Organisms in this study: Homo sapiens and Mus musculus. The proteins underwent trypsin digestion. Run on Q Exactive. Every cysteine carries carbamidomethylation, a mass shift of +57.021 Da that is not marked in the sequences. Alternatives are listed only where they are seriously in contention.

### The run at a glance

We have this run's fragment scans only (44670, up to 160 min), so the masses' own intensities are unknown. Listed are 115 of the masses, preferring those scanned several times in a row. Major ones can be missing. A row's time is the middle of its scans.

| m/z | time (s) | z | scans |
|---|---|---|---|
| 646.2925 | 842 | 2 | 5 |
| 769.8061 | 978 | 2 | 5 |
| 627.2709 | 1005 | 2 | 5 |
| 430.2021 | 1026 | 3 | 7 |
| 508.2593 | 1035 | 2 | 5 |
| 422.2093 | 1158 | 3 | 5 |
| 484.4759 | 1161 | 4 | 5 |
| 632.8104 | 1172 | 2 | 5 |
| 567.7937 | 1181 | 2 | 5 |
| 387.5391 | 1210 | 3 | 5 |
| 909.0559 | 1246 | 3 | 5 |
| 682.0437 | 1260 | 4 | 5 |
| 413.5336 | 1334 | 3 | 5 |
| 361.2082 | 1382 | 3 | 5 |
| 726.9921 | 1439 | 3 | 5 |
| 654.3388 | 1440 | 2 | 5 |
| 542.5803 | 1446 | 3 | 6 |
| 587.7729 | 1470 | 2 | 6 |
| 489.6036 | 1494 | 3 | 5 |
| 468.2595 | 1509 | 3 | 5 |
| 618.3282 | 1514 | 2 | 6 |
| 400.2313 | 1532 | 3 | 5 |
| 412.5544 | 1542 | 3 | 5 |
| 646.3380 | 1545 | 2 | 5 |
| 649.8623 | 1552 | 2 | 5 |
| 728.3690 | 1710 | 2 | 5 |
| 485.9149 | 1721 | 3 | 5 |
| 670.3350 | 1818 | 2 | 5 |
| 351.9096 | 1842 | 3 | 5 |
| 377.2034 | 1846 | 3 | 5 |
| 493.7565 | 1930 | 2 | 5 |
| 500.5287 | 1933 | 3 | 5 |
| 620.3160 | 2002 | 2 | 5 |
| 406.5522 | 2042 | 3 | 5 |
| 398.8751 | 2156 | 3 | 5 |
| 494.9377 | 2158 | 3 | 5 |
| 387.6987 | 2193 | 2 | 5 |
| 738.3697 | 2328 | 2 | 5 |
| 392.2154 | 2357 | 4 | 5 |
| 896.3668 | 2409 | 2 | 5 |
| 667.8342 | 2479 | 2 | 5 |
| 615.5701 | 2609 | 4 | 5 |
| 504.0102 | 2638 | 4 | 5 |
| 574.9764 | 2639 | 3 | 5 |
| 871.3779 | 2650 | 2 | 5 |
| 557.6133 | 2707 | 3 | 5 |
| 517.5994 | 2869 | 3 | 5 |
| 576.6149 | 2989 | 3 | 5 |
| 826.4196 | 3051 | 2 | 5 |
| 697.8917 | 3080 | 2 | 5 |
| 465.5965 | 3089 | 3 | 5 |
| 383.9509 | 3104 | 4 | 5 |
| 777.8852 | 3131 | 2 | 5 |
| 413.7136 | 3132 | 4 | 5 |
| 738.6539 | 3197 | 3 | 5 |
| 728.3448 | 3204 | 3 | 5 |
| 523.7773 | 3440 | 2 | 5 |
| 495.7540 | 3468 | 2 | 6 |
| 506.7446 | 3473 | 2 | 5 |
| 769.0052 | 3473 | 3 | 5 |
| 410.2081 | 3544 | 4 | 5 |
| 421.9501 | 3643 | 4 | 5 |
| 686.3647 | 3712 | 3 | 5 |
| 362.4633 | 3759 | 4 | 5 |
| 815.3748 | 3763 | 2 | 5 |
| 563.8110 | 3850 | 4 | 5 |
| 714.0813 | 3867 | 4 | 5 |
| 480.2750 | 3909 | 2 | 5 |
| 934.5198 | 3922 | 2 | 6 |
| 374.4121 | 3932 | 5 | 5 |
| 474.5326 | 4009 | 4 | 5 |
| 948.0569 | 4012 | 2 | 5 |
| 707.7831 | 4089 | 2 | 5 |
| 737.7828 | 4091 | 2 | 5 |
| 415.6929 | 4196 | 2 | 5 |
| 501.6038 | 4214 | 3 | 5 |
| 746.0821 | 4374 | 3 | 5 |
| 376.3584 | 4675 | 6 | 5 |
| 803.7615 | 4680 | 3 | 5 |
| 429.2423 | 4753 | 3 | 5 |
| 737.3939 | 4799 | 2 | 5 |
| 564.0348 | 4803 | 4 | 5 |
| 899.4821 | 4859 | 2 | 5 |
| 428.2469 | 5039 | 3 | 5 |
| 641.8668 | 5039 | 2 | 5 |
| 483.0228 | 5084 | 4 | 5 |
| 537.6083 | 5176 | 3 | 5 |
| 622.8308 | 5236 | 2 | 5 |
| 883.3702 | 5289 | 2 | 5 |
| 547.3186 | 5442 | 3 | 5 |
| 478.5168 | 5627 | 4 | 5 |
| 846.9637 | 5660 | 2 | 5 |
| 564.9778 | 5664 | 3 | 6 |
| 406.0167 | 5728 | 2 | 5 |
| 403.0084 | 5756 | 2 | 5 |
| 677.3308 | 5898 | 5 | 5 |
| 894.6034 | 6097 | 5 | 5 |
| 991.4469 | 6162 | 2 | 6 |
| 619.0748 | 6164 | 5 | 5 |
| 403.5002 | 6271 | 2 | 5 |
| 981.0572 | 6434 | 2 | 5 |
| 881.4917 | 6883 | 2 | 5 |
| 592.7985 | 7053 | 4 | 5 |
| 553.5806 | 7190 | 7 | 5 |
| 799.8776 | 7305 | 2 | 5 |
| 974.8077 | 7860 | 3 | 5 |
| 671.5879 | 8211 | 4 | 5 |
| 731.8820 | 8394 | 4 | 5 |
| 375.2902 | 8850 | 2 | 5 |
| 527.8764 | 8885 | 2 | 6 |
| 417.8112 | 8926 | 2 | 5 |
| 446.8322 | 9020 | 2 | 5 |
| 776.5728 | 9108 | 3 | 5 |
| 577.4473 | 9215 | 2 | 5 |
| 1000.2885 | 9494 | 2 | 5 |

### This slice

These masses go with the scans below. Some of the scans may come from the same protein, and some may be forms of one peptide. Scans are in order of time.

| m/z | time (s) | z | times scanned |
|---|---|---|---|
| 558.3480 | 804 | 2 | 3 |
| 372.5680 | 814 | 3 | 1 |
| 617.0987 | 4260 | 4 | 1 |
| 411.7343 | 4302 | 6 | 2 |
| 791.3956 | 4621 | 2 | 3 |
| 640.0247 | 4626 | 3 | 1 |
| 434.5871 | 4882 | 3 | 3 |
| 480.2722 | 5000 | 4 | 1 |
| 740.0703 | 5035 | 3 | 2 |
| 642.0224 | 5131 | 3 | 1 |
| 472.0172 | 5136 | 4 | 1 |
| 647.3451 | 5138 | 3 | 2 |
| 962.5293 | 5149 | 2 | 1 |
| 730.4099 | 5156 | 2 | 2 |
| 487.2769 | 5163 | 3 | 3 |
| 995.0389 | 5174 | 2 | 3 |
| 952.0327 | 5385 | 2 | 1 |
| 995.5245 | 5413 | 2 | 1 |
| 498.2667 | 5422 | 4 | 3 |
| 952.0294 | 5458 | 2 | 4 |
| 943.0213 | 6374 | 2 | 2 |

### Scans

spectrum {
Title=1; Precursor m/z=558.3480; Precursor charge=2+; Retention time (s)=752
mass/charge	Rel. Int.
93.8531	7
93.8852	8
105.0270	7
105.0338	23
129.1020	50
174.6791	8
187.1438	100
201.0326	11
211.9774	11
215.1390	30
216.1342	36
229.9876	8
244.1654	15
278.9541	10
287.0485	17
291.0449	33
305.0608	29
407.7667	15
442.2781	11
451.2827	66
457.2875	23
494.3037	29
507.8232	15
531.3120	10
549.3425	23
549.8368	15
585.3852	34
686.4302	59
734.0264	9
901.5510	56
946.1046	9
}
Rank 1: TISKTKGRPK, secure, 99%
Protein: Ig gamma-1 chain C region secreted form (Ighg1, P01868, Mus musculus)
Identified fragments: 244.1654 y2 | 457.2875 y4 | 585.3852 y5 | 686.4302 y6 | 407.7667 y7²⁺ | 901.5510 y8 | 451.2827 y8²⁺ | 507.8232 y9²⁺ | 215.1390 b2 | 531.3120 b5 | 129.1020 y1-H2O | 442.2781 y8-H2O²⁺ | 187.1438 a2 | 549.3425 precursor-H2O²⁺ | 549.8368 precursor-NH3²⁺ | 216.1342 internal SK

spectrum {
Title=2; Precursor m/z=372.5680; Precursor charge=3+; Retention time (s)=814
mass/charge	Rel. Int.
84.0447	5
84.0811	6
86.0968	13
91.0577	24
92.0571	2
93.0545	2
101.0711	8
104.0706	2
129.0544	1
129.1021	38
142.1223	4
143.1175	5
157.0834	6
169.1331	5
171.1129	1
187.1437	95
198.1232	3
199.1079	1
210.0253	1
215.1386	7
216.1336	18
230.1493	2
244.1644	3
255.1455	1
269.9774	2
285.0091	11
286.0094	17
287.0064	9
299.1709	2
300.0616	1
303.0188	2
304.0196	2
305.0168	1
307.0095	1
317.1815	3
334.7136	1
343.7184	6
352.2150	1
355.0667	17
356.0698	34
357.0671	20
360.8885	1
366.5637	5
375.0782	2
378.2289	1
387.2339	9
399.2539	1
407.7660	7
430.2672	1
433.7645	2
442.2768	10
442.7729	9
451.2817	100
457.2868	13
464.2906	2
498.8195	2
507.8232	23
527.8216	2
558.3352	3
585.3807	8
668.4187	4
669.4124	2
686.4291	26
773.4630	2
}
Same neutral mass as scan 1, at another charge. The peaks in common include that scan's b2, y2, y4, y5, y6, y7²⁺, y8²⁺ and y9²⁺.
Rank 1: TISKTKGRPK, secure, 99%
Protein: Ig gamma-1 chain C region secreted form (Ighg1, P01868, Mus musculus)
Identified fragments: 244.1644 y2 | 457.2868 y4 | 585.3807 y5 | 686.4291 y6 | 343.7184 y6²⁺ | 407.7660 y7²⁺ | 451.2817 y8²⁺ | 507.8232 y9²⁺ | 215.1386 b2 | 430.2672 b4 | 129.1021 y1-H2O | 668.4187 y6-H2O | 334.7136 y6-H2O²⁺ | 399.2539 y7-NH3²⁺ | 442.2768 y8-H2O²⁺ | 442.7729 y8-NH3²⁺ | 498.8195 y9-H2O²⁺ | 187.1437 a2 | 366.5637 precursor-H2O³⁺ | 198.1232 internal SK-H2O | 216.1336 internal SK | 230.1493 internal KT | 299.1709 internal SKT-H2O | 317.1815 internal SKT | 84.0811 K-NH3 immonium | 86.0968 L/I immonium

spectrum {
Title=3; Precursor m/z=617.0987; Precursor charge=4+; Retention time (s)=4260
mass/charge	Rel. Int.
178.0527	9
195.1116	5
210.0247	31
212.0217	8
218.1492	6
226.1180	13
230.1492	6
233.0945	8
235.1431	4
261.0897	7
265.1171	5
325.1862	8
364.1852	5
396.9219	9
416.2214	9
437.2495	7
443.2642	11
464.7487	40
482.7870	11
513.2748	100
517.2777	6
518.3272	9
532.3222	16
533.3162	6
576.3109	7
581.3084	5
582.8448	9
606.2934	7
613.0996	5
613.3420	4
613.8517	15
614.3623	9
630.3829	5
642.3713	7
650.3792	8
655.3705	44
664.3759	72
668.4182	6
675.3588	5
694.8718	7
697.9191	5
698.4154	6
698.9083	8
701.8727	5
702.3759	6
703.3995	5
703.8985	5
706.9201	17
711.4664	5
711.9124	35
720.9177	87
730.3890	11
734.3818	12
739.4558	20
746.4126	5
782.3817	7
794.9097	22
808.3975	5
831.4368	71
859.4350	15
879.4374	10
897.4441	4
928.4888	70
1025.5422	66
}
Rank 1: TKGRPKAPQVYTIPPPKEQMAK, secure, 99%
Protein: Ig gamma-1 chain C region secreted form (Ighg1, P01868, Mus musculus)
Identified fragments: 218.1492 y2 | 606.2934 y5 | 734.3818 y6 | 831.4368 y7 | 416.2214 y7²⁺ | 928.4888 y8 | 464.7487 y8²⁺ | 1025.5422 y9 | 513.2748 y9²⁺ | 701.8727 y12²⁺ | 576.3109 y15³⁺ | 230.1492 b2 | 668.4182 b6 | 739.4558 b7 | 482.7870 b9²⁺ | 532.3222 b10²⁺ | 613.8517 b11²⁺ | 664.3759 b12²⁺ | 720.9177 b13²⁺ | 655.3705 b12-H2O²⁺ | 711.9124 b13-H2O²⁺ | 195.1116 internal PP | 226.1180 internal PQ | 265.1171 internal YT | 325.1862 internal PQV | 364.1852 internal VYT | 702.3759 internal PQVYTI

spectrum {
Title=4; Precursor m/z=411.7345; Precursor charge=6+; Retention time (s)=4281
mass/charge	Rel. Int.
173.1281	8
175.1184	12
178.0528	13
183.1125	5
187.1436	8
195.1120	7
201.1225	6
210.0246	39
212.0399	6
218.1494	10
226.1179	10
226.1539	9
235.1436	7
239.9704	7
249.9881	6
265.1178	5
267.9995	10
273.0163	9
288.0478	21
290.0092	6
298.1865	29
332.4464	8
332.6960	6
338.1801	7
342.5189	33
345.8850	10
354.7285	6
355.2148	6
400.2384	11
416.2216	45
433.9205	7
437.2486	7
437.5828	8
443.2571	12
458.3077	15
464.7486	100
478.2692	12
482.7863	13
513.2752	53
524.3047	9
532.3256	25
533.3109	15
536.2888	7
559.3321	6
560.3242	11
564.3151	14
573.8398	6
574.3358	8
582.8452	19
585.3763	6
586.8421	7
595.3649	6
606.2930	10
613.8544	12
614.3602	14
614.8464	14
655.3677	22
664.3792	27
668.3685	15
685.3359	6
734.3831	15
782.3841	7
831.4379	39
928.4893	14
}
The same neutral mass as scan 3, in a different charge state and at about the same time. Recurring here: that scan's y2, y5, y6, y7, y7²⁺, y8, y8²⁺ and y9²⁺.
Rank 1: TKGRPKAPQVYTIPPPKEQMAK, probable, 90%
Protein: Ig gamma-1 chain C region secreted form (Ighg1, P01868, Mus musculus)
Identified fragments: 218.1494 y2 | 606.2930 y5 | 734.3831 y6 | 831.4379 y7 | 416.2216 y7²⁺ | 928.4893 y8 | 464.7486 y8²⁺ | 513.2752 y9²⁺ | 342.5189 y9³⁺ | 482.7863 b9²⁺ | 532.3256 b10²⁺ | 355.2148 b10³⁺ | 613.8544 b11²⁺ | 664.3792 b12²⁺ | 443.2571 b12³⁺ | 201.1225 y2-NH3 | 655.3677 b12-H2O²⁺ | 195.1120 internal PP | 226.1179 internal PQ | 226.1539 internal PK | 265.1178 internal YT | 685.3359 internal PKEQMA | 614.3602 b11²⁺ M+1

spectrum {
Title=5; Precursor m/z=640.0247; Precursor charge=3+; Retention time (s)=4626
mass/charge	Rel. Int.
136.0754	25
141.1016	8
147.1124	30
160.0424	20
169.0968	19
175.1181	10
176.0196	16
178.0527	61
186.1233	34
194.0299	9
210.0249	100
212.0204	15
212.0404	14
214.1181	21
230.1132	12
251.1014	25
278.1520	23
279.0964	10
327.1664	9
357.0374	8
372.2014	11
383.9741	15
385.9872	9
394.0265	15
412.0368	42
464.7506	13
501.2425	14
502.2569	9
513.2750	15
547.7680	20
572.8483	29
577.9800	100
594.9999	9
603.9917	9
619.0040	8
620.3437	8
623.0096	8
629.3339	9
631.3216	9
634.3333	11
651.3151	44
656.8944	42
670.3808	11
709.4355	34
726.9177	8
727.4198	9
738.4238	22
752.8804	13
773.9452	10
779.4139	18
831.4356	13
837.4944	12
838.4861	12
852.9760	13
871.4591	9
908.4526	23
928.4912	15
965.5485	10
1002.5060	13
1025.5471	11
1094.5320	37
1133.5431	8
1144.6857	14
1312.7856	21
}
Rank 1: no peptide assigned

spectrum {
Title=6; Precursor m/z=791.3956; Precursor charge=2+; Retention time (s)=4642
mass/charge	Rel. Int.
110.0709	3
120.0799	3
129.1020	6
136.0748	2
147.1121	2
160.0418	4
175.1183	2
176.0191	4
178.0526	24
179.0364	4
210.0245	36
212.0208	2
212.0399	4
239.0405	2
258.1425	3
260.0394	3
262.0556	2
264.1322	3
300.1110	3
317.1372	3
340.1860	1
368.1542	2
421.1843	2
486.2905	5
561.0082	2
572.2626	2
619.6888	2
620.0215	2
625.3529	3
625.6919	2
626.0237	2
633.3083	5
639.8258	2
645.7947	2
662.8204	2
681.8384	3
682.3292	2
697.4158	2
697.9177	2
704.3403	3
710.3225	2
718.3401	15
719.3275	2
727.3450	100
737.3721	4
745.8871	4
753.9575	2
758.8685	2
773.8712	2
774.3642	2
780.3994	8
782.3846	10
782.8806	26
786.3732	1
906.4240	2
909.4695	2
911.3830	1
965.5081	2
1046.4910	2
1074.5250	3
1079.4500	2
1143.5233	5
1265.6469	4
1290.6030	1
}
Rank 1: CRVNSAAFPAPIEK and a sodium ion in place of a proton (+21.982 Da), position not fixed by the fragments, outside chance, 30%; something else, favoured, 70%
Protein: Ig gamma-1 chain C region secreted form (Ighg1, P01868, Mus musculus), if the peptide is right
Identified fragments: 147.1121 y1 | 965.5081 y9 | 1265.6469 y12 | 317.1372 b2 | 906.4240 b8 | 1074.5250 b10 | 718.3401 b13²⁺ | 129.1020 y1-H2O | 300.1110 b2-NH3 | 782.3846 precursor-H2O²⁺ | 782.8806 precursor-NH3²⁺ | 120.0799 F immonium

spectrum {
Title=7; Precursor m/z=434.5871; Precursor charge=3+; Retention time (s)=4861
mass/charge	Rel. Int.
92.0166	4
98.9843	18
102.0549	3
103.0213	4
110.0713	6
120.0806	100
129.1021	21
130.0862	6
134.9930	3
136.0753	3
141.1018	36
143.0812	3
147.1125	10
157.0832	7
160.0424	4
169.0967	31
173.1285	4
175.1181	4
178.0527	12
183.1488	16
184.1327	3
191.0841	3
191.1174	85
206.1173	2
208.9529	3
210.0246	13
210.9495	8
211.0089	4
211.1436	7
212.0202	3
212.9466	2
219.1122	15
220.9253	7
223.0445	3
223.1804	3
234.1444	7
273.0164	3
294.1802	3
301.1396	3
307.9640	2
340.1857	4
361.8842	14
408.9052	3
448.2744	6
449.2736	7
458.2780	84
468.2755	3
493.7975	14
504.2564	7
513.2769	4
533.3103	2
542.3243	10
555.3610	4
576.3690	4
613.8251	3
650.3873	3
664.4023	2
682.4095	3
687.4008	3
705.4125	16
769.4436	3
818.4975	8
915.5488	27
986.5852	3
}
Rank 1: AFPAPIEKTISK, secure, 99%
Protein: Ig gamma-1 chain C region secreted form (Ighg1, P01868, Mus musculus)
Identified fragments: 147.1125 y1 | 234.1444 y2 | 448.2744 y4 | 576.3690 y5 | 705.4125 y6 | 818.4975 y7 | 915.5488 y8 | 458.2780 y8²⁺ | 986.5852 y9 | 493.7975 y9²⁺ | 542.3243 y10²⁺ | 361.8842 y10³⁺ | 219.1122 b2 | 129.1021 y1-H2O | 130.0862 y1-NH3 | 687.4008 y6-H2O | 449.2736 y8-H2O²⁺ | 191.1174 a2 | 141.1018 internal PA-CO | 169.0967 internal PA | 183.1488 internal PI-CO | 211.1436 internal PI | 340.1857 internal PIE | 682.4095 internal PIEKTI | 102.0549 E immonium | 120.0806 F immonium

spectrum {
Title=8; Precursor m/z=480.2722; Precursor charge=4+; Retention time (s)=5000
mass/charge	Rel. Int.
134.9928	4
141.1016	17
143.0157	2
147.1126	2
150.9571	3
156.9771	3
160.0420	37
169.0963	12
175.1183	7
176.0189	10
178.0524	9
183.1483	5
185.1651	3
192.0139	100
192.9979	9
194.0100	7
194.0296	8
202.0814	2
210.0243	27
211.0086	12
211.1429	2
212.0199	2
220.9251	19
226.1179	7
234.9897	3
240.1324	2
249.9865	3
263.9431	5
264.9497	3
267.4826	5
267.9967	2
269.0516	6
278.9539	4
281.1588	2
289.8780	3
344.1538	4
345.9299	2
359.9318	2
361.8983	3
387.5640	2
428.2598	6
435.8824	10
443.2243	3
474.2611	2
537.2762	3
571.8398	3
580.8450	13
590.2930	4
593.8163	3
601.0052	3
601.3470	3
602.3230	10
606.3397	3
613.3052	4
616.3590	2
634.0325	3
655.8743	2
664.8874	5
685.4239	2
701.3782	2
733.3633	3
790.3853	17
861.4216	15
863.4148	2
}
Rank 1: unassigned

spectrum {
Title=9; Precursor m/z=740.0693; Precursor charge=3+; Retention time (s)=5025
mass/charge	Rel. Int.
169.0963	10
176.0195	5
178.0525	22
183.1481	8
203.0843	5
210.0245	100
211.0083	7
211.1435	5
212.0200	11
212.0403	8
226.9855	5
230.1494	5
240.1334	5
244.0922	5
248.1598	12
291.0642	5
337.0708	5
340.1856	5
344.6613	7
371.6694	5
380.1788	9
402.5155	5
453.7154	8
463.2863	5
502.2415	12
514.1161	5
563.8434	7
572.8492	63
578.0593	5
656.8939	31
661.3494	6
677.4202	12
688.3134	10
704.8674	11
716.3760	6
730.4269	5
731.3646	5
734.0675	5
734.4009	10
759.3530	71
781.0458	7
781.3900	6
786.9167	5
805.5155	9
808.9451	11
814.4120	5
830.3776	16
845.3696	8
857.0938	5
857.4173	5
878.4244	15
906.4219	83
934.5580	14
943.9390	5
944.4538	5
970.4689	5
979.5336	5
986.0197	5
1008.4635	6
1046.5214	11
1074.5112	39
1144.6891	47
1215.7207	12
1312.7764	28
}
Rank 1: CRVNSAAFPAPIEKTISKTK, secure, 99%
Protein: Ig gamma-1 chain C region secreted form (Ighg1, P01868, Mus musculus)
Identified fragments: 248.1598 y2 | 463.2863 y4 | 677.4202 y6 | 805.5155 y7 | 934.5580 y8 | 1144.6891 y10 | 572.8492 y10²⁺ | 1215.7207 y11 | 1312.7764 y12 | 656.8939 y12²⁺ | 730.4269 y13²⁺ | 688.3134 b6 | 344.6613 b6²⁺ | 759.3530 b7 | 380.1788 b7²⁺ | 906.4219 b8 | 453.7154 b8²⁺ | 502.2415 b9²⁺ | 1074.5112 b10 | 986.0197 b18²⁺ | 230.1494 y2-H2O | 563.8434 y10-H2O²⁺ | 371.6694 b7-NH3²⁺ | 878.4244 a8 | 1046.5214 a10 | 734.0675 precursor-H2O³⁺ | 734.4009 precursor-NH3³⁺ | 169.0963 internal PA | 183.1481 internal PI-CO | 211.1435 internal PI | 340.1856 internal PIE

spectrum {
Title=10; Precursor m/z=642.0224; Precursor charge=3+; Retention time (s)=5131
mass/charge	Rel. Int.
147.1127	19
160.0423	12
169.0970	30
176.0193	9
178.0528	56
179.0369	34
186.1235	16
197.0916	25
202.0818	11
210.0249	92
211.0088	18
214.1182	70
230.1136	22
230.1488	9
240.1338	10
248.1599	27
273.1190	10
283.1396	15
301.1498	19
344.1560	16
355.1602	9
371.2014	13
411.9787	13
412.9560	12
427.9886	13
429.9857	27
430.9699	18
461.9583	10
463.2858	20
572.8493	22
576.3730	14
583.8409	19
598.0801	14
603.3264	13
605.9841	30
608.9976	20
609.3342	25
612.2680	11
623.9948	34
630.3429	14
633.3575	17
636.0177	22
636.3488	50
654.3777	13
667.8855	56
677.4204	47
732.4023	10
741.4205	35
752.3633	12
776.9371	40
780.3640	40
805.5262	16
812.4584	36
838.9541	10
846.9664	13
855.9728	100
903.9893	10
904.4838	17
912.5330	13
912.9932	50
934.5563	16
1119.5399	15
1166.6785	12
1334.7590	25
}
Compared with scan 9, the neutral mass is about 294.14 Da lighter. Shared peaks include scan 9's y2, y4 and y6. Shifted by that mass, divided by the ion's charge: scan 9's b18²⁺ to 838.9541 (b16²⁺ here).
Rank 1: VNSAAFPAPIEKTISKTK with a sodium ion in place of a proton (+21.982 Da) (unlocalised), probable, 90%
Protein: Ig gamma-1 chain C region secreted form (Ighg1, P01868, Mus musculus)
Identified fragments: 147.1127 y1 | 248.1599 y2 | 463.2858 y4 | 576.3730 y5 | 677.4204 y6 | 1166.6785 y10 | 583.8409 y10²⁺ | 1334.7590 y12 | 667.8855 y12²⁺ | 741.4205 y13²⁺ | 776.9371 y14²⁺ | 812.4584 y15²⁺ | 855.9728 y16²⁺ | 912.9932 y17²⁺ | 608.9976 y17³⁺ | 214.1182 b2 | 301.1498 b3 | 1119.5399 b11 | 838.9541 b16²⁺ | 230.1488 y2-H2O | 846.9664 y16-H2O²⁺ | 903.9893 y17-H2O²⁺ | 904.4838 y17-NH3²⁺ | 197.0916 b2-NH3 | 283.1396 b3-H2O | 355.1602 b4-NH3 | 186.1235 a2 | 636.0177 precursor-H2O³⁺ | 636.3488 precursor-NH3³⁺ | 169.0970 internal PA | 202.0818 internal NS | 230.1136 internal SAA | 273.1190 internal NSA | 344.1560 internal NSAA | 609.3342 y17³⁺ M+1

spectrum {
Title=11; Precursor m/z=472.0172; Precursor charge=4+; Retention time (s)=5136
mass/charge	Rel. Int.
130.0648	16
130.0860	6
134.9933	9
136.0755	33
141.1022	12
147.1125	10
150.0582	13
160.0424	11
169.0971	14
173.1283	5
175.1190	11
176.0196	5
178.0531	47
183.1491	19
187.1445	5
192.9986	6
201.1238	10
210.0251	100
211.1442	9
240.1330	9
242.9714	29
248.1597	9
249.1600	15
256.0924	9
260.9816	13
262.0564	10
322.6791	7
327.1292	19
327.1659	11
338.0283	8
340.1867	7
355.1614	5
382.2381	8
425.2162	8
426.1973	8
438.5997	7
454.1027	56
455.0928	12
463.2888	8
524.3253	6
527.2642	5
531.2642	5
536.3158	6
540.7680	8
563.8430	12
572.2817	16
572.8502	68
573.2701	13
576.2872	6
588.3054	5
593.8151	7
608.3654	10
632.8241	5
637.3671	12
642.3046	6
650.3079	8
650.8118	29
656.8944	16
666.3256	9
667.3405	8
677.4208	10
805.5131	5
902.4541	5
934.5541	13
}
Relative to scan 10, this peptide measures about 39.01 Da lighter. Shared peaks include scan 10's y1, y2, y4 and y6.
Rank 1: VN[Ammonia-loss]SAAFPAPIEKTISKTK, favoured, 70%; something else, outside chance, 30%
Protein: Ig gamma-1 chain C region secreted form (Ighg1, P01868, Mus musculus), if the peptide is right
Identified fragments: 147.1125 y1 | 248.1597 y2 | 463.2888 y4 | 677.4208 y6 | 805.5131 y7 | 934.5541 y8 | 524.3253 y9²⁺ | 572.8502 y10²⁺ | 382.2381 y10³⁺ | 608.3654 y11²⁺ | 656.8944 y12²⁺ | 355.1614 b4 | 426.1973 b5 | 573.2701 b6 | 130.0860 y1-NH3 | 563.8430 y10-H2O²⁺ | 169.0971 a2 | 327.1659 a4 | 256.0924 internal N[Ammonia-loss]SA | 327.1292 internal N[Ammonia-loss]SAA | 340.1867 internal PIE

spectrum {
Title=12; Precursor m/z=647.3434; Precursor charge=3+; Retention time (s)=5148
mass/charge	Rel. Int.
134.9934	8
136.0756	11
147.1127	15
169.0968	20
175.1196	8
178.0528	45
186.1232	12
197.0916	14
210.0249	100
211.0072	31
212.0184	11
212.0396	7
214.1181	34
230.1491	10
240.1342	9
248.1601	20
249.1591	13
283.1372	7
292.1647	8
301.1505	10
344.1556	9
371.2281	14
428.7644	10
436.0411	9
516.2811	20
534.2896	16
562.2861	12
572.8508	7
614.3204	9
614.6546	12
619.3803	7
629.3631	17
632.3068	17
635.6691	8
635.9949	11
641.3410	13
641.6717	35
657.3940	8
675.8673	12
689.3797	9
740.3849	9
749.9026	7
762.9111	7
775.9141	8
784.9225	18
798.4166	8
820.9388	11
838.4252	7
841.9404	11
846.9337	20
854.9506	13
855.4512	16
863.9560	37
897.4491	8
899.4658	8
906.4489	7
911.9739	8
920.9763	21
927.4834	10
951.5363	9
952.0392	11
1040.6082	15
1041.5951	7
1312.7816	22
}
Compared with scan 10, this peptide measures about 15.96 Da heavier. Shared peaks include that scan's b2, b3, y1 and y2. Moved by the same mass, divided by the ion's charge: scan 10's b16²⁺ to 846.9337, y12²⁺ to 675.8673, y14²⁺ to 784.9225, y16²⁺ to 863.9560, y17²⁺ to 920.9763.
Rank 1: VNSAAFPAPIEKTISKTK, carrying a calcium ion in place of two protons (+37.947 Da) at an undetermined site, probable, 90%
Protein: Ig gamma-1 chain C region secreted form (Ighg1, P01868, Mus musculus)
Identified fragments: 147.1127 y1 | 248.1601 y2 | 675.8673 y12²⁺ | 784.9225 y14²⁺ | 863.9560 y16²⁺ | 920.9763 y17²⁺ | 614.3204 y17³⁺ | 214.1181 b2 | 301.1505 b3 | 632.3068 b12²⁺ | 846.9337 b16²⁺ | 230.1491 y2-H2O | 534.2896 y9-H2O²⁺ | 775.9141 y14-H2O²⁺ | 854.9506 y16-H2O²⁺ | 911.9739 y17-H2O²⁺ | 197.0916 b2-NH3 | 283.1372 b3-H2O | 186.1232 a2 | 641.3410 precursor-H2O³⁺ | 641.6717 precursor-NH3³⁺ | 169.0968 internal PA | 344.1556 internal NSAA | 614.6546 y17³⁺ M+1 | 855.4512 y16-H2O²⁺ M+1

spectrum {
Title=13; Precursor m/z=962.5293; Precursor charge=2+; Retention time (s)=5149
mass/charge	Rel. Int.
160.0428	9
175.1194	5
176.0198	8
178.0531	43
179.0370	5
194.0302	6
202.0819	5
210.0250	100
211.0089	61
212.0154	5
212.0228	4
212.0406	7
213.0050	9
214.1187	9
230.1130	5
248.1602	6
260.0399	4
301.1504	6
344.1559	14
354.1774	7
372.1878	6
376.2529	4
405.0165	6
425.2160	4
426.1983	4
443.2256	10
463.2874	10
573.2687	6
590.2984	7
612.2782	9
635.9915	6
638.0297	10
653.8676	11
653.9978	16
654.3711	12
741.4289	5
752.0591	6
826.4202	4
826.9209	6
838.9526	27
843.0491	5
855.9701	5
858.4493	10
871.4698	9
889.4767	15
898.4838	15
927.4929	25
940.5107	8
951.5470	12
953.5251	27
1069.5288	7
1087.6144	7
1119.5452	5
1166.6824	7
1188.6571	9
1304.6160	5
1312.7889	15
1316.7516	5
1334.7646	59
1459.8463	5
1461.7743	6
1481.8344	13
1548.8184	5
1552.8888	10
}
The same neutral mass as scan 10, at another charge and at about the same time. Recurring here: scan 10's b3, b11, b16²⁺, y2, y4, y10, y12 and y16²⁺.
Rank 1: VNSAAFPAPIEKTISKTK plus a sodium ion in place of a proton (+21.982 Da), site not determined, probable, 90%
Protein: Ig gamma-1 chain C region secreted form (Ighg1, P01868, Mus musculus)
Identified fragments: 248.1602 y2 | 376.2529 y3 | 463.2874 y4 | 1166.6824 y10 | 1334.7646 y12 | 1481.8344 y13 | 855.9701 y16²⁺ | 214.1187 b2 | 301.1504 b3 | 372.1878 b4 | 443.2256 b5 | 590.2984 b6 | 1119.5452 b11 | 1461.7743 b14 | 838.9526 b16²⁺ | 889.4767 b17²⁺ | 1316.7516 y12-H2O | 354.1774 b4-H2O | 425.2160 b5-H2O | 426.1983 b5-NH3 | 573.2687 b6-NH3 | 953.5251 precursor-H2O²⁺ | 230.1130 internal SAA | 344.1559 internal NSAA

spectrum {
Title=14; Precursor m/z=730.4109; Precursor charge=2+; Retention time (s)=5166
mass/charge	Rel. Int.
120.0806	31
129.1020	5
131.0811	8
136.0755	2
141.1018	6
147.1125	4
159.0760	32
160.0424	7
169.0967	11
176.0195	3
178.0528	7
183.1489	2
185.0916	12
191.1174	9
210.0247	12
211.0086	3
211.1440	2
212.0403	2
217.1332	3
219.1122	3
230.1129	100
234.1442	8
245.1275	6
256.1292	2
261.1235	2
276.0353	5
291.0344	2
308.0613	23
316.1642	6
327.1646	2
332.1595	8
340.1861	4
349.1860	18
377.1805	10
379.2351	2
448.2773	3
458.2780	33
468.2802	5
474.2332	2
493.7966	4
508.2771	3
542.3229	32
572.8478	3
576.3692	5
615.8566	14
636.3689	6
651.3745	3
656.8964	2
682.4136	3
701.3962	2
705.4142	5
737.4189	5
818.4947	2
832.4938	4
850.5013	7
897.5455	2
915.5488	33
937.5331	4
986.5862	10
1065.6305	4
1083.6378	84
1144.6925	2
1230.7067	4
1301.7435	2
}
Against scan 7, the neutral mass is about 158.07 Da heavier. The peaks in common include that scan's y5, y6, y7, y8, y8²⁺, y9, y9²⁺ and y10²⁺. Shifted by that mass: scan 7's b2 to 377.1805 (b4 here).
Rank 1: SAAFPAPIEKTISK, secure, 99%
Protein: Ig gamma-1 chain C region secreted form (Ighg1, P01868, Mus musculus)
Identified fragments: 147.1125 y1 | 234.1442 y2 | 448.2773 y4 | 576.3692 y5 | 705.4142 y6 | 818.4947 y7 | 915.5488 y8 | 458.2780 y8²⁺ | 986.5862 y9 | 493.7966 y9²⁺ | 1083.6378 y10 | 542.3229 y10²⁺ | 1230.7067 y11 | 615.8566 y11²⁺ | 1301.7435 y12 | 651.3745 y12²⁺ | 159.0760 b2 | 230.1129 b3 | 377.1805 b4 | 474.2332 b5 | 129.1020 y1-H2O | 897.5455 y8-H2O | 1065.6305 y10-H2O | 131.0811 a2 | 349.1860 a4 | 141.1018 internal PA-CO | 169.0967 internal PA | 183.1489 internal PI-CO | 191.1174 internal AF-CO | 211.1440 internal PI | 217.1332 internal FP-CO | 219.1122 internal AF | 245.1275 internal FP | 316.1642 internal AFP | 340.1861 internal PIE | 379.2351 internal PAPI | 468.2802 internal PIEK | 508.2771 internal PAPIE | 636.3689 internal PAPIEK | 682.4136 internal PIEKTI | 120.0806 F immonium

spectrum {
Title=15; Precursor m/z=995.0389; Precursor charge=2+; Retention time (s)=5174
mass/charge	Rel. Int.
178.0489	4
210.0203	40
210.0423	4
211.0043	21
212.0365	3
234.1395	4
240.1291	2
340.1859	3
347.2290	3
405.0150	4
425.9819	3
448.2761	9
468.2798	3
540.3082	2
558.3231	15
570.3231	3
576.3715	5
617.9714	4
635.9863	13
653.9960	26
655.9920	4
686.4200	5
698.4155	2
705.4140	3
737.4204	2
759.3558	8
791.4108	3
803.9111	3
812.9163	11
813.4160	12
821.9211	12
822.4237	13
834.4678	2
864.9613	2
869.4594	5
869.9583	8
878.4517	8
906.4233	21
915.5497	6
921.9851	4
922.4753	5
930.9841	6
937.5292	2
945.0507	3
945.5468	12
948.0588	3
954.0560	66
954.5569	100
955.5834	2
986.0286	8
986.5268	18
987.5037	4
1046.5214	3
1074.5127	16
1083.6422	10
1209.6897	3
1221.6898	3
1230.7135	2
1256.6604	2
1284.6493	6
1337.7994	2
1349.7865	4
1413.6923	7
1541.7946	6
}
Against scan 9, the neutral mass is about 229.12 Da lighter. Recurring here: scan 9's b7, b8 and b10. Moved by the same mass: scan 9's y10 to 915.5497 (y8 here), y12 to 1083.6422 (y10 here).
Rank 1: CRVNSAAFPAPIEKTISK, probable, 90%
Protein: Ig gamma-1 chain C region secreted form (Ighg1, P01868, Mus musculus)
Identified fragments: 347.2290 y3 | 448.2761 y4 | 576.3715 y5 | 705.4140 y6 | 915.5497 y8 | 1083.6422 y10 | 1230.7135 y11 | 759.3558 b7 | 906.4233 b8 | 1074.5127 b10 | 1284.6493 b12 | 1413.6923 b13 | 1541.7946 b14 | 821.9211 b15²⁺ | 921.9851 b17²⁺ | 812.9163 b15-H2O²⁺ | 813.4160 b15-NH3²⁺ | 869.4594 b16-H2O²⁺ | 869.9583 b16-NH3²⁺ | 1046.5214 a10 | 1256.6604 a12 | 986.0286 precursor-H2O²⁺ | 986.5268 precursor-NH3²⁺ | 340.1859 internal PIE | 468.2798 internal PIEK | 822.4237 b15²⁺ M+1

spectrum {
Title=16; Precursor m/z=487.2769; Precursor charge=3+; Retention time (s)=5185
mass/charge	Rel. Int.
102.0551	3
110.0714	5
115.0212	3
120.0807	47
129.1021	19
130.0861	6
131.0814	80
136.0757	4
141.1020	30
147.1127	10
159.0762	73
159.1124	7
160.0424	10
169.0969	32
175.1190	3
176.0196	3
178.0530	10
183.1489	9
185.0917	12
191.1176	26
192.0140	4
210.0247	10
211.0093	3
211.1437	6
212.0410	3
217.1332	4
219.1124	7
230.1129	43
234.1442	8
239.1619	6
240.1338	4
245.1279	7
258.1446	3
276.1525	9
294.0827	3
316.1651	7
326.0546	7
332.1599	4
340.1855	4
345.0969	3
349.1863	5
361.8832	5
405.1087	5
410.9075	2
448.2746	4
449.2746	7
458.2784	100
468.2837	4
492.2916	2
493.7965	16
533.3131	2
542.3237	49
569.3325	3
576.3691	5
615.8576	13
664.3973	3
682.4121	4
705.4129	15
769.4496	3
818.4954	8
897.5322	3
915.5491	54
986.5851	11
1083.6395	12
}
The same neutral mass as scan 14, at another charge and at about the same time. Recurring here: scan 14's y7, y8, y8²⁺, y9, y9²⁺, y10, y10²⁺ and y11²⁺.
Rank 1: SAAFPAPIEKTISK, secure, 99%
Protein: Ig gamma-1 chain C region secreted form (Ighg1, P01868, Mus musculus)
Identified fragments: 147.1127 y1 | 234.1442 y2 | 448.2746 y4 | 576.3691 y5 | 705.4129 y6 | 818.4954 y7 | 915.5491 y8 | 458.2784 y8²⁺ | 986.5851 y9 | 493.7965 y9²⁺ | 1083.6395 y10 | 542.3237 y10²⁺ | 615.8576 y11²⁺ | 410.9075 y11³⁺ | 159.0762 b2 | 230.1129 b3 | 129.1021 y1-H2O | 130.0861 y1-NH3 | 897.5322 y8-H2O | 449.2746 y8-H2O²⁺ | 533.3131 y10-H2O²⁺ | 131.0814 a2 | 141.1020 internal PA-CO | 169.0969 internal PA | 183.1489 internal PI-CO | 191.1176 internal AF-CO | 211.1437 internal PI | 217.1332 internal FP-CO | 219.1124 internal AF | 240.1338 internal EK-H2O | 245.1279 internal FP | 258.1446 internal EK | 316.1651 internal AFP | 340.1855 internal PIE | 468.2837 internal PIEK | 569.3325 internal PIEKT | 682.4121 internal PIEKTI | 102.0551 E immonium | 120.0807 F immonium

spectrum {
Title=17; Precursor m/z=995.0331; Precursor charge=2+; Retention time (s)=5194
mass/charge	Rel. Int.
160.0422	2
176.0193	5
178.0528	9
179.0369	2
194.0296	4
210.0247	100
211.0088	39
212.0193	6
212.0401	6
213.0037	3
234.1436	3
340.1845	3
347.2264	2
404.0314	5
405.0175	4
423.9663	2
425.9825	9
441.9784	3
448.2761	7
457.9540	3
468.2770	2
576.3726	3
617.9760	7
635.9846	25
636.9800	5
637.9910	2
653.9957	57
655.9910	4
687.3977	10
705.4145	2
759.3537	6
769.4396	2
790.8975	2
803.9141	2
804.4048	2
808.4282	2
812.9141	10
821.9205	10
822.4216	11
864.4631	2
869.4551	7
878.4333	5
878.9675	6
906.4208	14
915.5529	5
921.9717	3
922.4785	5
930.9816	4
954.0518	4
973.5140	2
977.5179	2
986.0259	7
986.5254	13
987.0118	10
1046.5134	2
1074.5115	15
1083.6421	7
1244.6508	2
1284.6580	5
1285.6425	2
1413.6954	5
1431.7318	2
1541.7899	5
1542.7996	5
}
Same precursor as scan 15 and at about the same time. The peaks in common include scan 15's b15²⁺, b17²⁺, y3, y4, y5, y6, y8 and y10.
Rank 1: CRVNSAAFPAPIEKTISK, secure, 99%
Protein: Ig gamma-1 chain C region secreted form (Ighg1, P01868, Mus musculus)
Identified fragments: 234.1436 y2 | 347.2264 y3 | 448.2761 y4 | 576.3726 y5 | 705.4145 y6 | 915.5529 y8 | 1083.6421 y10 | 759.3537 b7 | 906.4208 b8 | 1074.5115 b10 | 1284.6580 b12 | 1413.6954 b13 | 1541.7899 b14 | 821.9205 b15²⁺ | 921.9717 b17²⁺ | 687.3977 y6-H2O | 812.9141 b15-H2O²⁺ | 869.4551 b16-H2O²⁺ | 878.4333 a8 | 1046.5134 a10 | 986.0259 precursor-H2O²⁺ | 986.5254 precursor-NH3²⁺ | 340.1845 internal PIE | 822.4216 b15²⁺ M+1 | 922.4785 b17²⁺ M+1 | 1542.7996 b14 M+1

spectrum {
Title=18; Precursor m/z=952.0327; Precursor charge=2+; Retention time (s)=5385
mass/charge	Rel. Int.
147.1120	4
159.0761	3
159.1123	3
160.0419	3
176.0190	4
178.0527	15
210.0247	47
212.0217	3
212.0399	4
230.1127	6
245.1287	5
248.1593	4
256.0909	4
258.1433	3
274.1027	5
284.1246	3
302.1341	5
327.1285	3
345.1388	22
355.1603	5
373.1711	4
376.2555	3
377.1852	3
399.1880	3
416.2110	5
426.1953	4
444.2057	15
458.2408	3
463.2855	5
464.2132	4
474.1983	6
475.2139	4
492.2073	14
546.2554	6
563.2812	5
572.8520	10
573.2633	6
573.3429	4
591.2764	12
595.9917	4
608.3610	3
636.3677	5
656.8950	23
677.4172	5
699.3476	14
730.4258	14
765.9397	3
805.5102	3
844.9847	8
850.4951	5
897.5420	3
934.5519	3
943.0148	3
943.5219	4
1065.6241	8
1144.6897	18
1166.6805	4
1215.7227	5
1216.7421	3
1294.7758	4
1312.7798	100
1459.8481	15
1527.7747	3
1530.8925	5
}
Relative to scan 13, this peptide measures about 20.99 Da lighter. Recurring here: scan 13's y2, y3 and y4.
Rank 1: VN[Deamidated]SAAFPAPIEKTISKTK, secure, 98%
Protein: Ig gamma-1 chain C region secreted form (Ighg1, P01868, Mus musculus)
Identified fragments: 147.1120 y1 | 248.1593 y2 | 376.2555 y3 | 463.2855 y4 | 677.4172 y6 | 805.5102 y7 | 934.5519 y8 | 1144.6897 y10 | 572.8520 y10²⁺ | 1215.7227 y11 | 608.3610 y11²⁺ | 1312.7798 y12 | 656.8950 y12²⁺ | 1459.8481 y13 | 730.4258 y13²⁺ | 1530.8925 y14 | 765.9397 y14²⁺ | 844.9847 y16²⁺ | 302.1341 b3 | 373.1711 b4 | 444.2057 b5 | 591.2764 b6 | 1294.7758 y12-H2O | 284.1246 b3-H2O | 355.1603 b4-H2O | 426.1953 b5-H2O | 573.2633 b6-H2O | 416.2110 a5 | 563.2812 a6 | 943.0148 precursor-H2O²⁺ | 943.5219 precursor-NH3²⁺ | 159.0761 internal SA | 230.1127 internal SAA | 245.1287 internal FP | 256.0909 internal N[Deamidated]SA-H2O | 258.1433 internal EK | 274.1027 internal N[Deamidated]SA | 345.1388 internal N[Deamidated]SAA | 636.3677 internal PAPIEK

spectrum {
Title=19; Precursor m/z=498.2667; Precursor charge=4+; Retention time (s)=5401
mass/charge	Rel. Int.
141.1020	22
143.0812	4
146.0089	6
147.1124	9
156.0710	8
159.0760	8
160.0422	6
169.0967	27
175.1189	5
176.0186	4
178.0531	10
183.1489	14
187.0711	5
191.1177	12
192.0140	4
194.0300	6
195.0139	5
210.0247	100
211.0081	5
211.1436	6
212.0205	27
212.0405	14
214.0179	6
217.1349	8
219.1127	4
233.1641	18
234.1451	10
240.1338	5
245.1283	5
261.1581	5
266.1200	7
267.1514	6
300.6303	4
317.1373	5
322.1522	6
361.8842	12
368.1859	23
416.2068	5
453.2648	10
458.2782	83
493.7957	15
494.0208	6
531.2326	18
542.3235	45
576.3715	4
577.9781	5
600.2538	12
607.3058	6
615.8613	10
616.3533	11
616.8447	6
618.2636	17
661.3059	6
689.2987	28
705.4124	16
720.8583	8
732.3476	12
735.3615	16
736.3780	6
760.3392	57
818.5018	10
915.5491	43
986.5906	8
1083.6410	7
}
Compared with scan 15, this peptide measures about 0.97 Da heavier. Recurring here: that scan's y5, y6, y8 and y10. Shifted by that mass: scan 15's b7 to 760.3392.
Rank 1: CRVN[Deamidated]SAAFPAPIEKTISK, secure, 99%
Protein: Ig gamma-1 chain C region secreted form (Ighg1, P01868, Mus musculus)
Identified fragments: 147.1124 y1 | 234.1451 y2 | 576.3715 y5 | 705.4124 y6 | 818.5018 y7 | 915.5491 y8 | 458.2782 y8²⁺ | 986.5906 y9 | 493.7957 y9²⁺ | 1083.6410 y10 | 542.3235 y10²⁺ | 361.8842 y10³⁺ | 615.8613 y11²⁺ | 317.1373 b2 | 159.0760 b2²⁺ | 416.2068 b3 | 531.2326 b4 | 266.1200 b4²⁺ | 618.2636 b5 | 689.2987 b6 | 760.3392 b7 | 600.2538 b5-H2O | 300.6303 b5-H2O²⁺ | 661.3059 a6 | 732.3476 a7 | 141.1020 internal PA-CO | 143.0812 internal AA | 169.0967 internal PA | 183.1489 internal PI-CO | 191.1177 internal AF-CO | 211.1436 internal PI | 217.1349 internal FP-CO | 219.1127 internal AF | 245.1283 internal FP

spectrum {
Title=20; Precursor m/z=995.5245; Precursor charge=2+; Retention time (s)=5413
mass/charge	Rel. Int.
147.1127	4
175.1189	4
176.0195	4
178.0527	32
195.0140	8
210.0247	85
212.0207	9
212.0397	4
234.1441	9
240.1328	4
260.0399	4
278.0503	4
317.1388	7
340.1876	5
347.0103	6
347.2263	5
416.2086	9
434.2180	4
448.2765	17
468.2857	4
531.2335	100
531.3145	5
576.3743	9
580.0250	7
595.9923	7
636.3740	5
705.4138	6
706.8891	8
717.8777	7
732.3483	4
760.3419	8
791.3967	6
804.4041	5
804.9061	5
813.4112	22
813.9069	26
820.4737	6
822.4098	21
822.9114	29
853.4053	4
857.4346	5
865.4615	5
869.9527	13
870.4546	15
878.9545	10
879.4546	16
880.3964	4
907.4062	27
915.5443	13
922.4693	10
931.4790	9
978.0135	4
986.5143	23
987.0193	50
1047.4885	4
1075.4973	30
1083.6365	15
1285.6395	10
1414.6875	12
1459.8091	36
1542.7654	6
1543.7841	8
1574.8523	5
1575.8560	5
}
The same neutral mass as scan 19, at another charge and at about the same time. Recurring here: scan 19's b4, b7, y1, y2, y5, y6, y8 and y10.
Rank 1: CRVN[Deamidated]SAAFPAPIEKTISK, secure, 99%
Protein: Ig gamma-1 chain C region secreted form (Ighg1, P01868, Mus musculus)
Identified fragments: 147.1127 y1 | 234.1441 y2 | 347.2263 y3 | 448.2765 y4 | 576.3743 y5 | 705.4138 y6 | 915.5443 y8 | 1083.6365 y10 | 1459.8091 y14 | 1574.8523 y15 | 317.1388 b2 | 416.2086 b3 | 531.2335 b4 | 760.3419 b7 | 907.4062 b8 | 1075.4973 b10 | 1285.6395 b12 | 1414.6875 b13 | 1542.7654 b14 | 822.4098 b15²⁺ | 878.9545 b16²⁺ | 922.4693 b17²⁺ | 813.4112 b15-H2O²⁺ | 813.9069 b15-NH3²⁺ | 869.9527 b16-H2O²⁺ | 870.4546 b16-NH3²⁺ | 732.3483 a7 | 986.5143 precursor-H2O²⁺ | 987.0193 precursor-NH3²⁺ | 340.1876 internal PIE | 636.3740 internal PAPIEK | 822.9114 b15²⁺ M+1 | 879.4546 b16²⁺ M+1 | 1575.8560 y15 M+1

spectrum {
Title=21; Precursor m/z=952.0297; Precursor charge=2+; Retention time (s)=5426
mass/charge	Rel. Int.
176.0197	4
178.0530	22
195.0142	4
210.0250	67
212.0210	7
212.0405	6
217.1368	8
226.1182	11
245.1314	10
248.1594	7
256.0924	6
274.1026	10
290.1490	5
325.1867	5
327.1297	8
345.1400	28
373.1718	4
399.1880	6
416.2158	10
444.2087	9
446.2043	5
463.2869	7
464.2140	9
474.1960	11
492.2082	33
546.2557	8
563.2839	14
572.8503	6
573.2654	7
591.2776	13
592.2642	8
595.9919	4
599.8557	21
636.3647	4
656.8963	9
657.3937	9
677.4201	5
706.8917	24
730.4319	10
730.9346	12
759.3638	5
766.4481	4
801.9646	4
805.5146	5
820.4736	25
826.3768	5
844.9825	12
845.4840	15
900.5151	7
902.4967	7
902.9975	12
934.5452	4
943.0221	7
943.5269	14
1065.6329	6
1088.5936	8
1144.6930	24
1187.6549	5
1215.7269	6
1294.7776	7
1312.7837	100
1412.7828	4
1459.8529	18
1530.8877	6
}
The same precursor as scan 18. The peaks in common include that scan's y10²⁺, y11, y12, y12²⁺, y13, y13²⁺, y14 and y16²⁺.
Rank 1: VN[Deamidated]SAAFPAPIEKTISKTK, probable, 95%
Protein: Ig gamma-1 chain C region secreted form (Ighg1, P01868, Mus musculus)
Identified fragments: 248.1594 y2 | 463.2869 y4 | 677.4201 y6 | 805.5146 y7 | 1144.6930 y10 | 572.8503 y10²⁺ | 1215.7269 y11 | 1312.7837 y12 | 656.8963 y12²⁺ | 1459.8529 y13 | 730.4319 y13²⁺ | 1530.8877 y14 | 844.9825 y16²⁺ | 902.4967 y17²⁺ | 373.1718 b4 | 444.2087 b5 | 591.2776 b6 | 759.3638 b8 | 599.8557 y11-NH3²⁺ | 1294.7776 y12-H2O | 573.2654 b6-H2O | 416.2158 a5 | 563.2839 a6 | 943.0221 precursor-H2O²⁺ | 256.0924 internal N[Deamidated]SA-H2O | 274.1026 internal N[Deamidated]SA | 290.1490 internal AAF | 345.1400 internal N[Deamidated]SAA | 657.3937 y12²⁺ M+1 | 730.9346 y13²⁺ M+1 | 845.4840 y16²⁺ M+1 | 902.9975 y17²⁺ M+1 | 943.5269 precursor-H2O²⁺ M+1

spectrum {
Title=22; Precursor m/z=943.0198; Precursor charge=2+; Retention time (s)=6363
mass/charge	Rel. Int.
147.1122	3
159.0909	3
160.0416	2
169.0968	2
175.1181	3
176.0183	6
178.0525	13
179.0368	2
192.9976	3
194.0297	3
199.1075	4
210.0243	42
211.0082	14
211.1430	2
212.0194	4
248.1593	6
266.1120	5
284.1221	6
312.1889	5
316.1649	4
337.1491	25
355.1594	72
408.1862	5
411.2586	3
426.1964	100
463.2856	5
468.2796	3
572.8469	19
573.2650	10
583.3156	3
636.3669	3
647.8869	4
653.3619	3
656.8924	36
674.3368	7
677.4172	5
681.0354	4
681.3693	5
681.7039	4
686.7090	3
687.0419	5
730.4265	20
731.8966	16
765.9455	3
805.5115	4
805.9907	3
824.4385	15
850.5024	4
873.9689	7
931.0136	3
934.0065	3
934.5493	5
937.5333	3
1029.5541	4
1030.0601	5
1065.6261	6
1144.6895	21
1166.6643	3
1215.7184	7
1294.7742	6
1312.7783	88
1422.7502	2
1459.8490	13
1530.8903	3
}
Compared with scan 21, the neutral mass is about 18.02 Da lighter. Recurring here: scan 21's y10, y10²⁺, y11, y12, y12²⁺, y13, y13²⁺ and y14. Moved by the same mass: that scan's b4 to 355.1594, b5 to 426.1964, b6 to 573.2650.
Rank 1: VN[Ammonia-loss]SAAFPAPIEKTISKTK, favoured, 70%; something else, outside chance, 30%
Protein: Ig gamma-1 chain C region secreted form (Ighg1, P01868, Mus musculus), if the peptide is right
Identified fragments: 147.1122 y1 | 248.1593 y2 | 463.2856 y4 | 677.4172 y6 | 805.5115 y7 | 934.5493 y8 | 1144.6895 y10 | 572.8469 y10²⁺ | 1215.7184 y11 | 1312.7783 y12 | 656.8924 y12²⁺ | 1459.8490 y13 | 730.4265 y13²⁺ | 1530.8903 y14 | 765.9455 y14²⁺ | 284.1221 b3 | 355.1594 b4 | 426.1964 b5 | 573.2650 b6 | 1422.7502 b14 | 1294.7742 y12-H2O | 647.8869 y12-H2O²⁺ | 266.1120 b3-H2O | 337.1491 b4-H2O | 408.1862 b5-H2O | 169.0968 a2 | 211.1430 internal PI | 316.1649 internal AFP | 468.2796 internal PIEK | 636.3669 internal PAPIEK

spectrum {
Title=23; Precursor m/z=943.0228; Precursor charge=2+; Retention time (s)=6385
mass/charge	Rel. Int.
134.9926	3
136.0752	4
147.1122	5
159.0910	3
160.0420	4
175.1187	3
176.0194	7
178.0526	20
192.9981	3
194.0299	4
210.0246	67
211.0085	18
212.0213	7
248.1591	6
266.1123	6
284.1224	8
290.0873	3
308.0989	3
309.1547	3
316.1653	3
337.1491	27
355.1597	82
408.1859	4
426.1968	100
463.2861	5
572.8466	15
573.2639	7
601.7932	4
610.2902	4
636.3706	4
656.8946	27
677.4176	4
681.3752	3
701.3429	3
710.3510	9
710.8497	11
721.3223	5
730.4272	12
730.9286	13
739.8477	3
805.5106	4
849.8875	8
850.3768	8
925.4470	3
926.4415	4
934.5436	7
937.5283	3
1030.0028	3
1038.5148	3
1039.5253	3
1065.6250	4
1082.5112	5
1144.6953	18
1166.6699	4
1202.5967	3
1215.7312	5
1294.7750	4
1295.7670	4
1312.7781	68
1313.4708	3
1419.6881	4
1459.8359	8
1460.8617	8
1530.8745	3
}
Against scan 21, the neutral mass is about 18.01 Da lighter. Recurring here: that scan's y10, y10²⁺, y11, y12, y12²⁺, y13, y13²⁺ and y14. Shifted by that mass: scan 21's b4 to 355.1597, b5 to 426.1968, b6 to 573.2639.
Rank 1: VN[Ammonia-loss]SAAFPAPIEKTISKTK, favoured, 70%; something else, outside chance, 30%
Protein: Ig gamma-1 chain C region secreted form (Ighg1, P01868, Mus musculus), if the peptide is right
Identified fragments: 147.1122 y1 | 248.1591 y2 | 463.2861 y4 | 677.4176 y6 | 805.5106 y7 | 934.5436 y8 | 1144.6953 y10 | 572.8466 y10²⁺ | 1215.7312 y11 | 1312.7781 y12 | 656.8946 y12²⁺ | 1459.8359 y13 | 730.4272 y13²⁺ | 1530.8745 y14 | 284.1224 b3 | 355.1597 b4 | 426.1968 b5 | 573.2639 b6 | 1294.7750 y12-H2O | 266.1123 b3-H2O | 337.1491 b4-H2O | 408.1859 b5-H2O | 316.1653 internal AFP | 636.3706 internal PAPIEK | 730.9286 y13²⁺ M+1

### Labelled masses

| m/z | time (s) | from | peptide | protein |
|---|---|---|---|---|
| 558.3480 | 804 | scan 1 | TISKTKGRPK | Ighg1 |
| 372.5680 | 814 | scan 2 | TISKTKGRPK | Ighg1 |
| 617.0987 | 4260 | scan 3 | TKGRPKAPQVYTIPPPKEQMAK | Ighg1 |
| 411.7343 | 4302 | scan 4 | TKGRPKAPQVYTIPPPKEQMAK | Ighg1 |
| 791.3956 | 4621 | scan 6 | CRVNSAAFPAPIEK and a sodium ion in place of a proton (+21.982 Da), position not fixed by the fragments (only a guess) | Ighg1, if the peptide is right |
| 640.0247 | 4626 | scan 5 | unknown | - |
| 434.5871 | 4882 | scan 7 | AFPAPIEKTISK | Ighg1 |
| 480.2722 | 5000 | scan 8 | unknown | - |
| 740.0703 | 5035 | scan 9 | CRVNSAAFPAPIEKTISKTK | Ighg1 |
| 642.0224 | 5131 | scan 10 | VNSAAFPAPIEKTISKTK and a sodium ion in place of a proton (+21.982 Da), position not fixed by the fragments | Ighg1 |
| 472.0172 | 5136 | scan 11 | VN[Ammonia-loss]SAAFPAPIEKTISKTK (uncertain) | Ighg1, if the peptide is right |
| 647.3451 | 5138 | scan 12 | VNSAAFPAPIEKTISKTK plus a calcium ion in place of two protons (+37.947 Da), site not determined | Ighg1 |
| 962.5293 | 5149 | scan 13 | VNSAAFPAPIEKTISKTK, carrying a sodium ion in place of a proton (+21.982 Da) at an undetermined site | Ighg1 |
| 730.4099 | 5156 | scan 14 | SAAFPAPIEKTISK | Ighg1 |
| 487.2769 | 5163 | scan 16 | SAAFPAPIEKTISK | Ighg1 |
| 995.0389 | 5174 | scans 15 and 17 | CRVNSAAFPAPIEKTISK | Ighg1 |
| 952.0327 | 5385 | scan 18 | VN[Deamidated]SAAFPAPIEKTISKTK | Ighg1 |
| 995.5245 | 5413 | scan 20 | CRVN[Deamidated]SAAFPAPIEKTISK | Ighg1 |
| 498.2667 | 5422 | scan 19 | CRVN[Deamidated]SAAFPAPIEKTISK | Ighg1 |
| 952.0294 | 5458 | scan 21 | VN[Deamidated]SAAFPAPIEKTISKTK | Ighg1 |
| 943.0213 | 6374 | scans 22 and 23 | VN[Ammonia-loss]SAAFPAPIEKTISKTK (uncertain) | Ighg1, if the peptide is right |

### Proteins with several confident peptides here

- Scans 1, 2, 3, 4, 7, 9, 10, 12, 13, 14, 15, 16, 17, 18, 19, 20 and 21: 7 peptides of Ig gamma-1 chain C region secreted form (Ighg1, P01868, Mus musculus). These scans cover residues 198-237 of its 324 residues. Scans 6, 11, 22 and 23 may belong here too.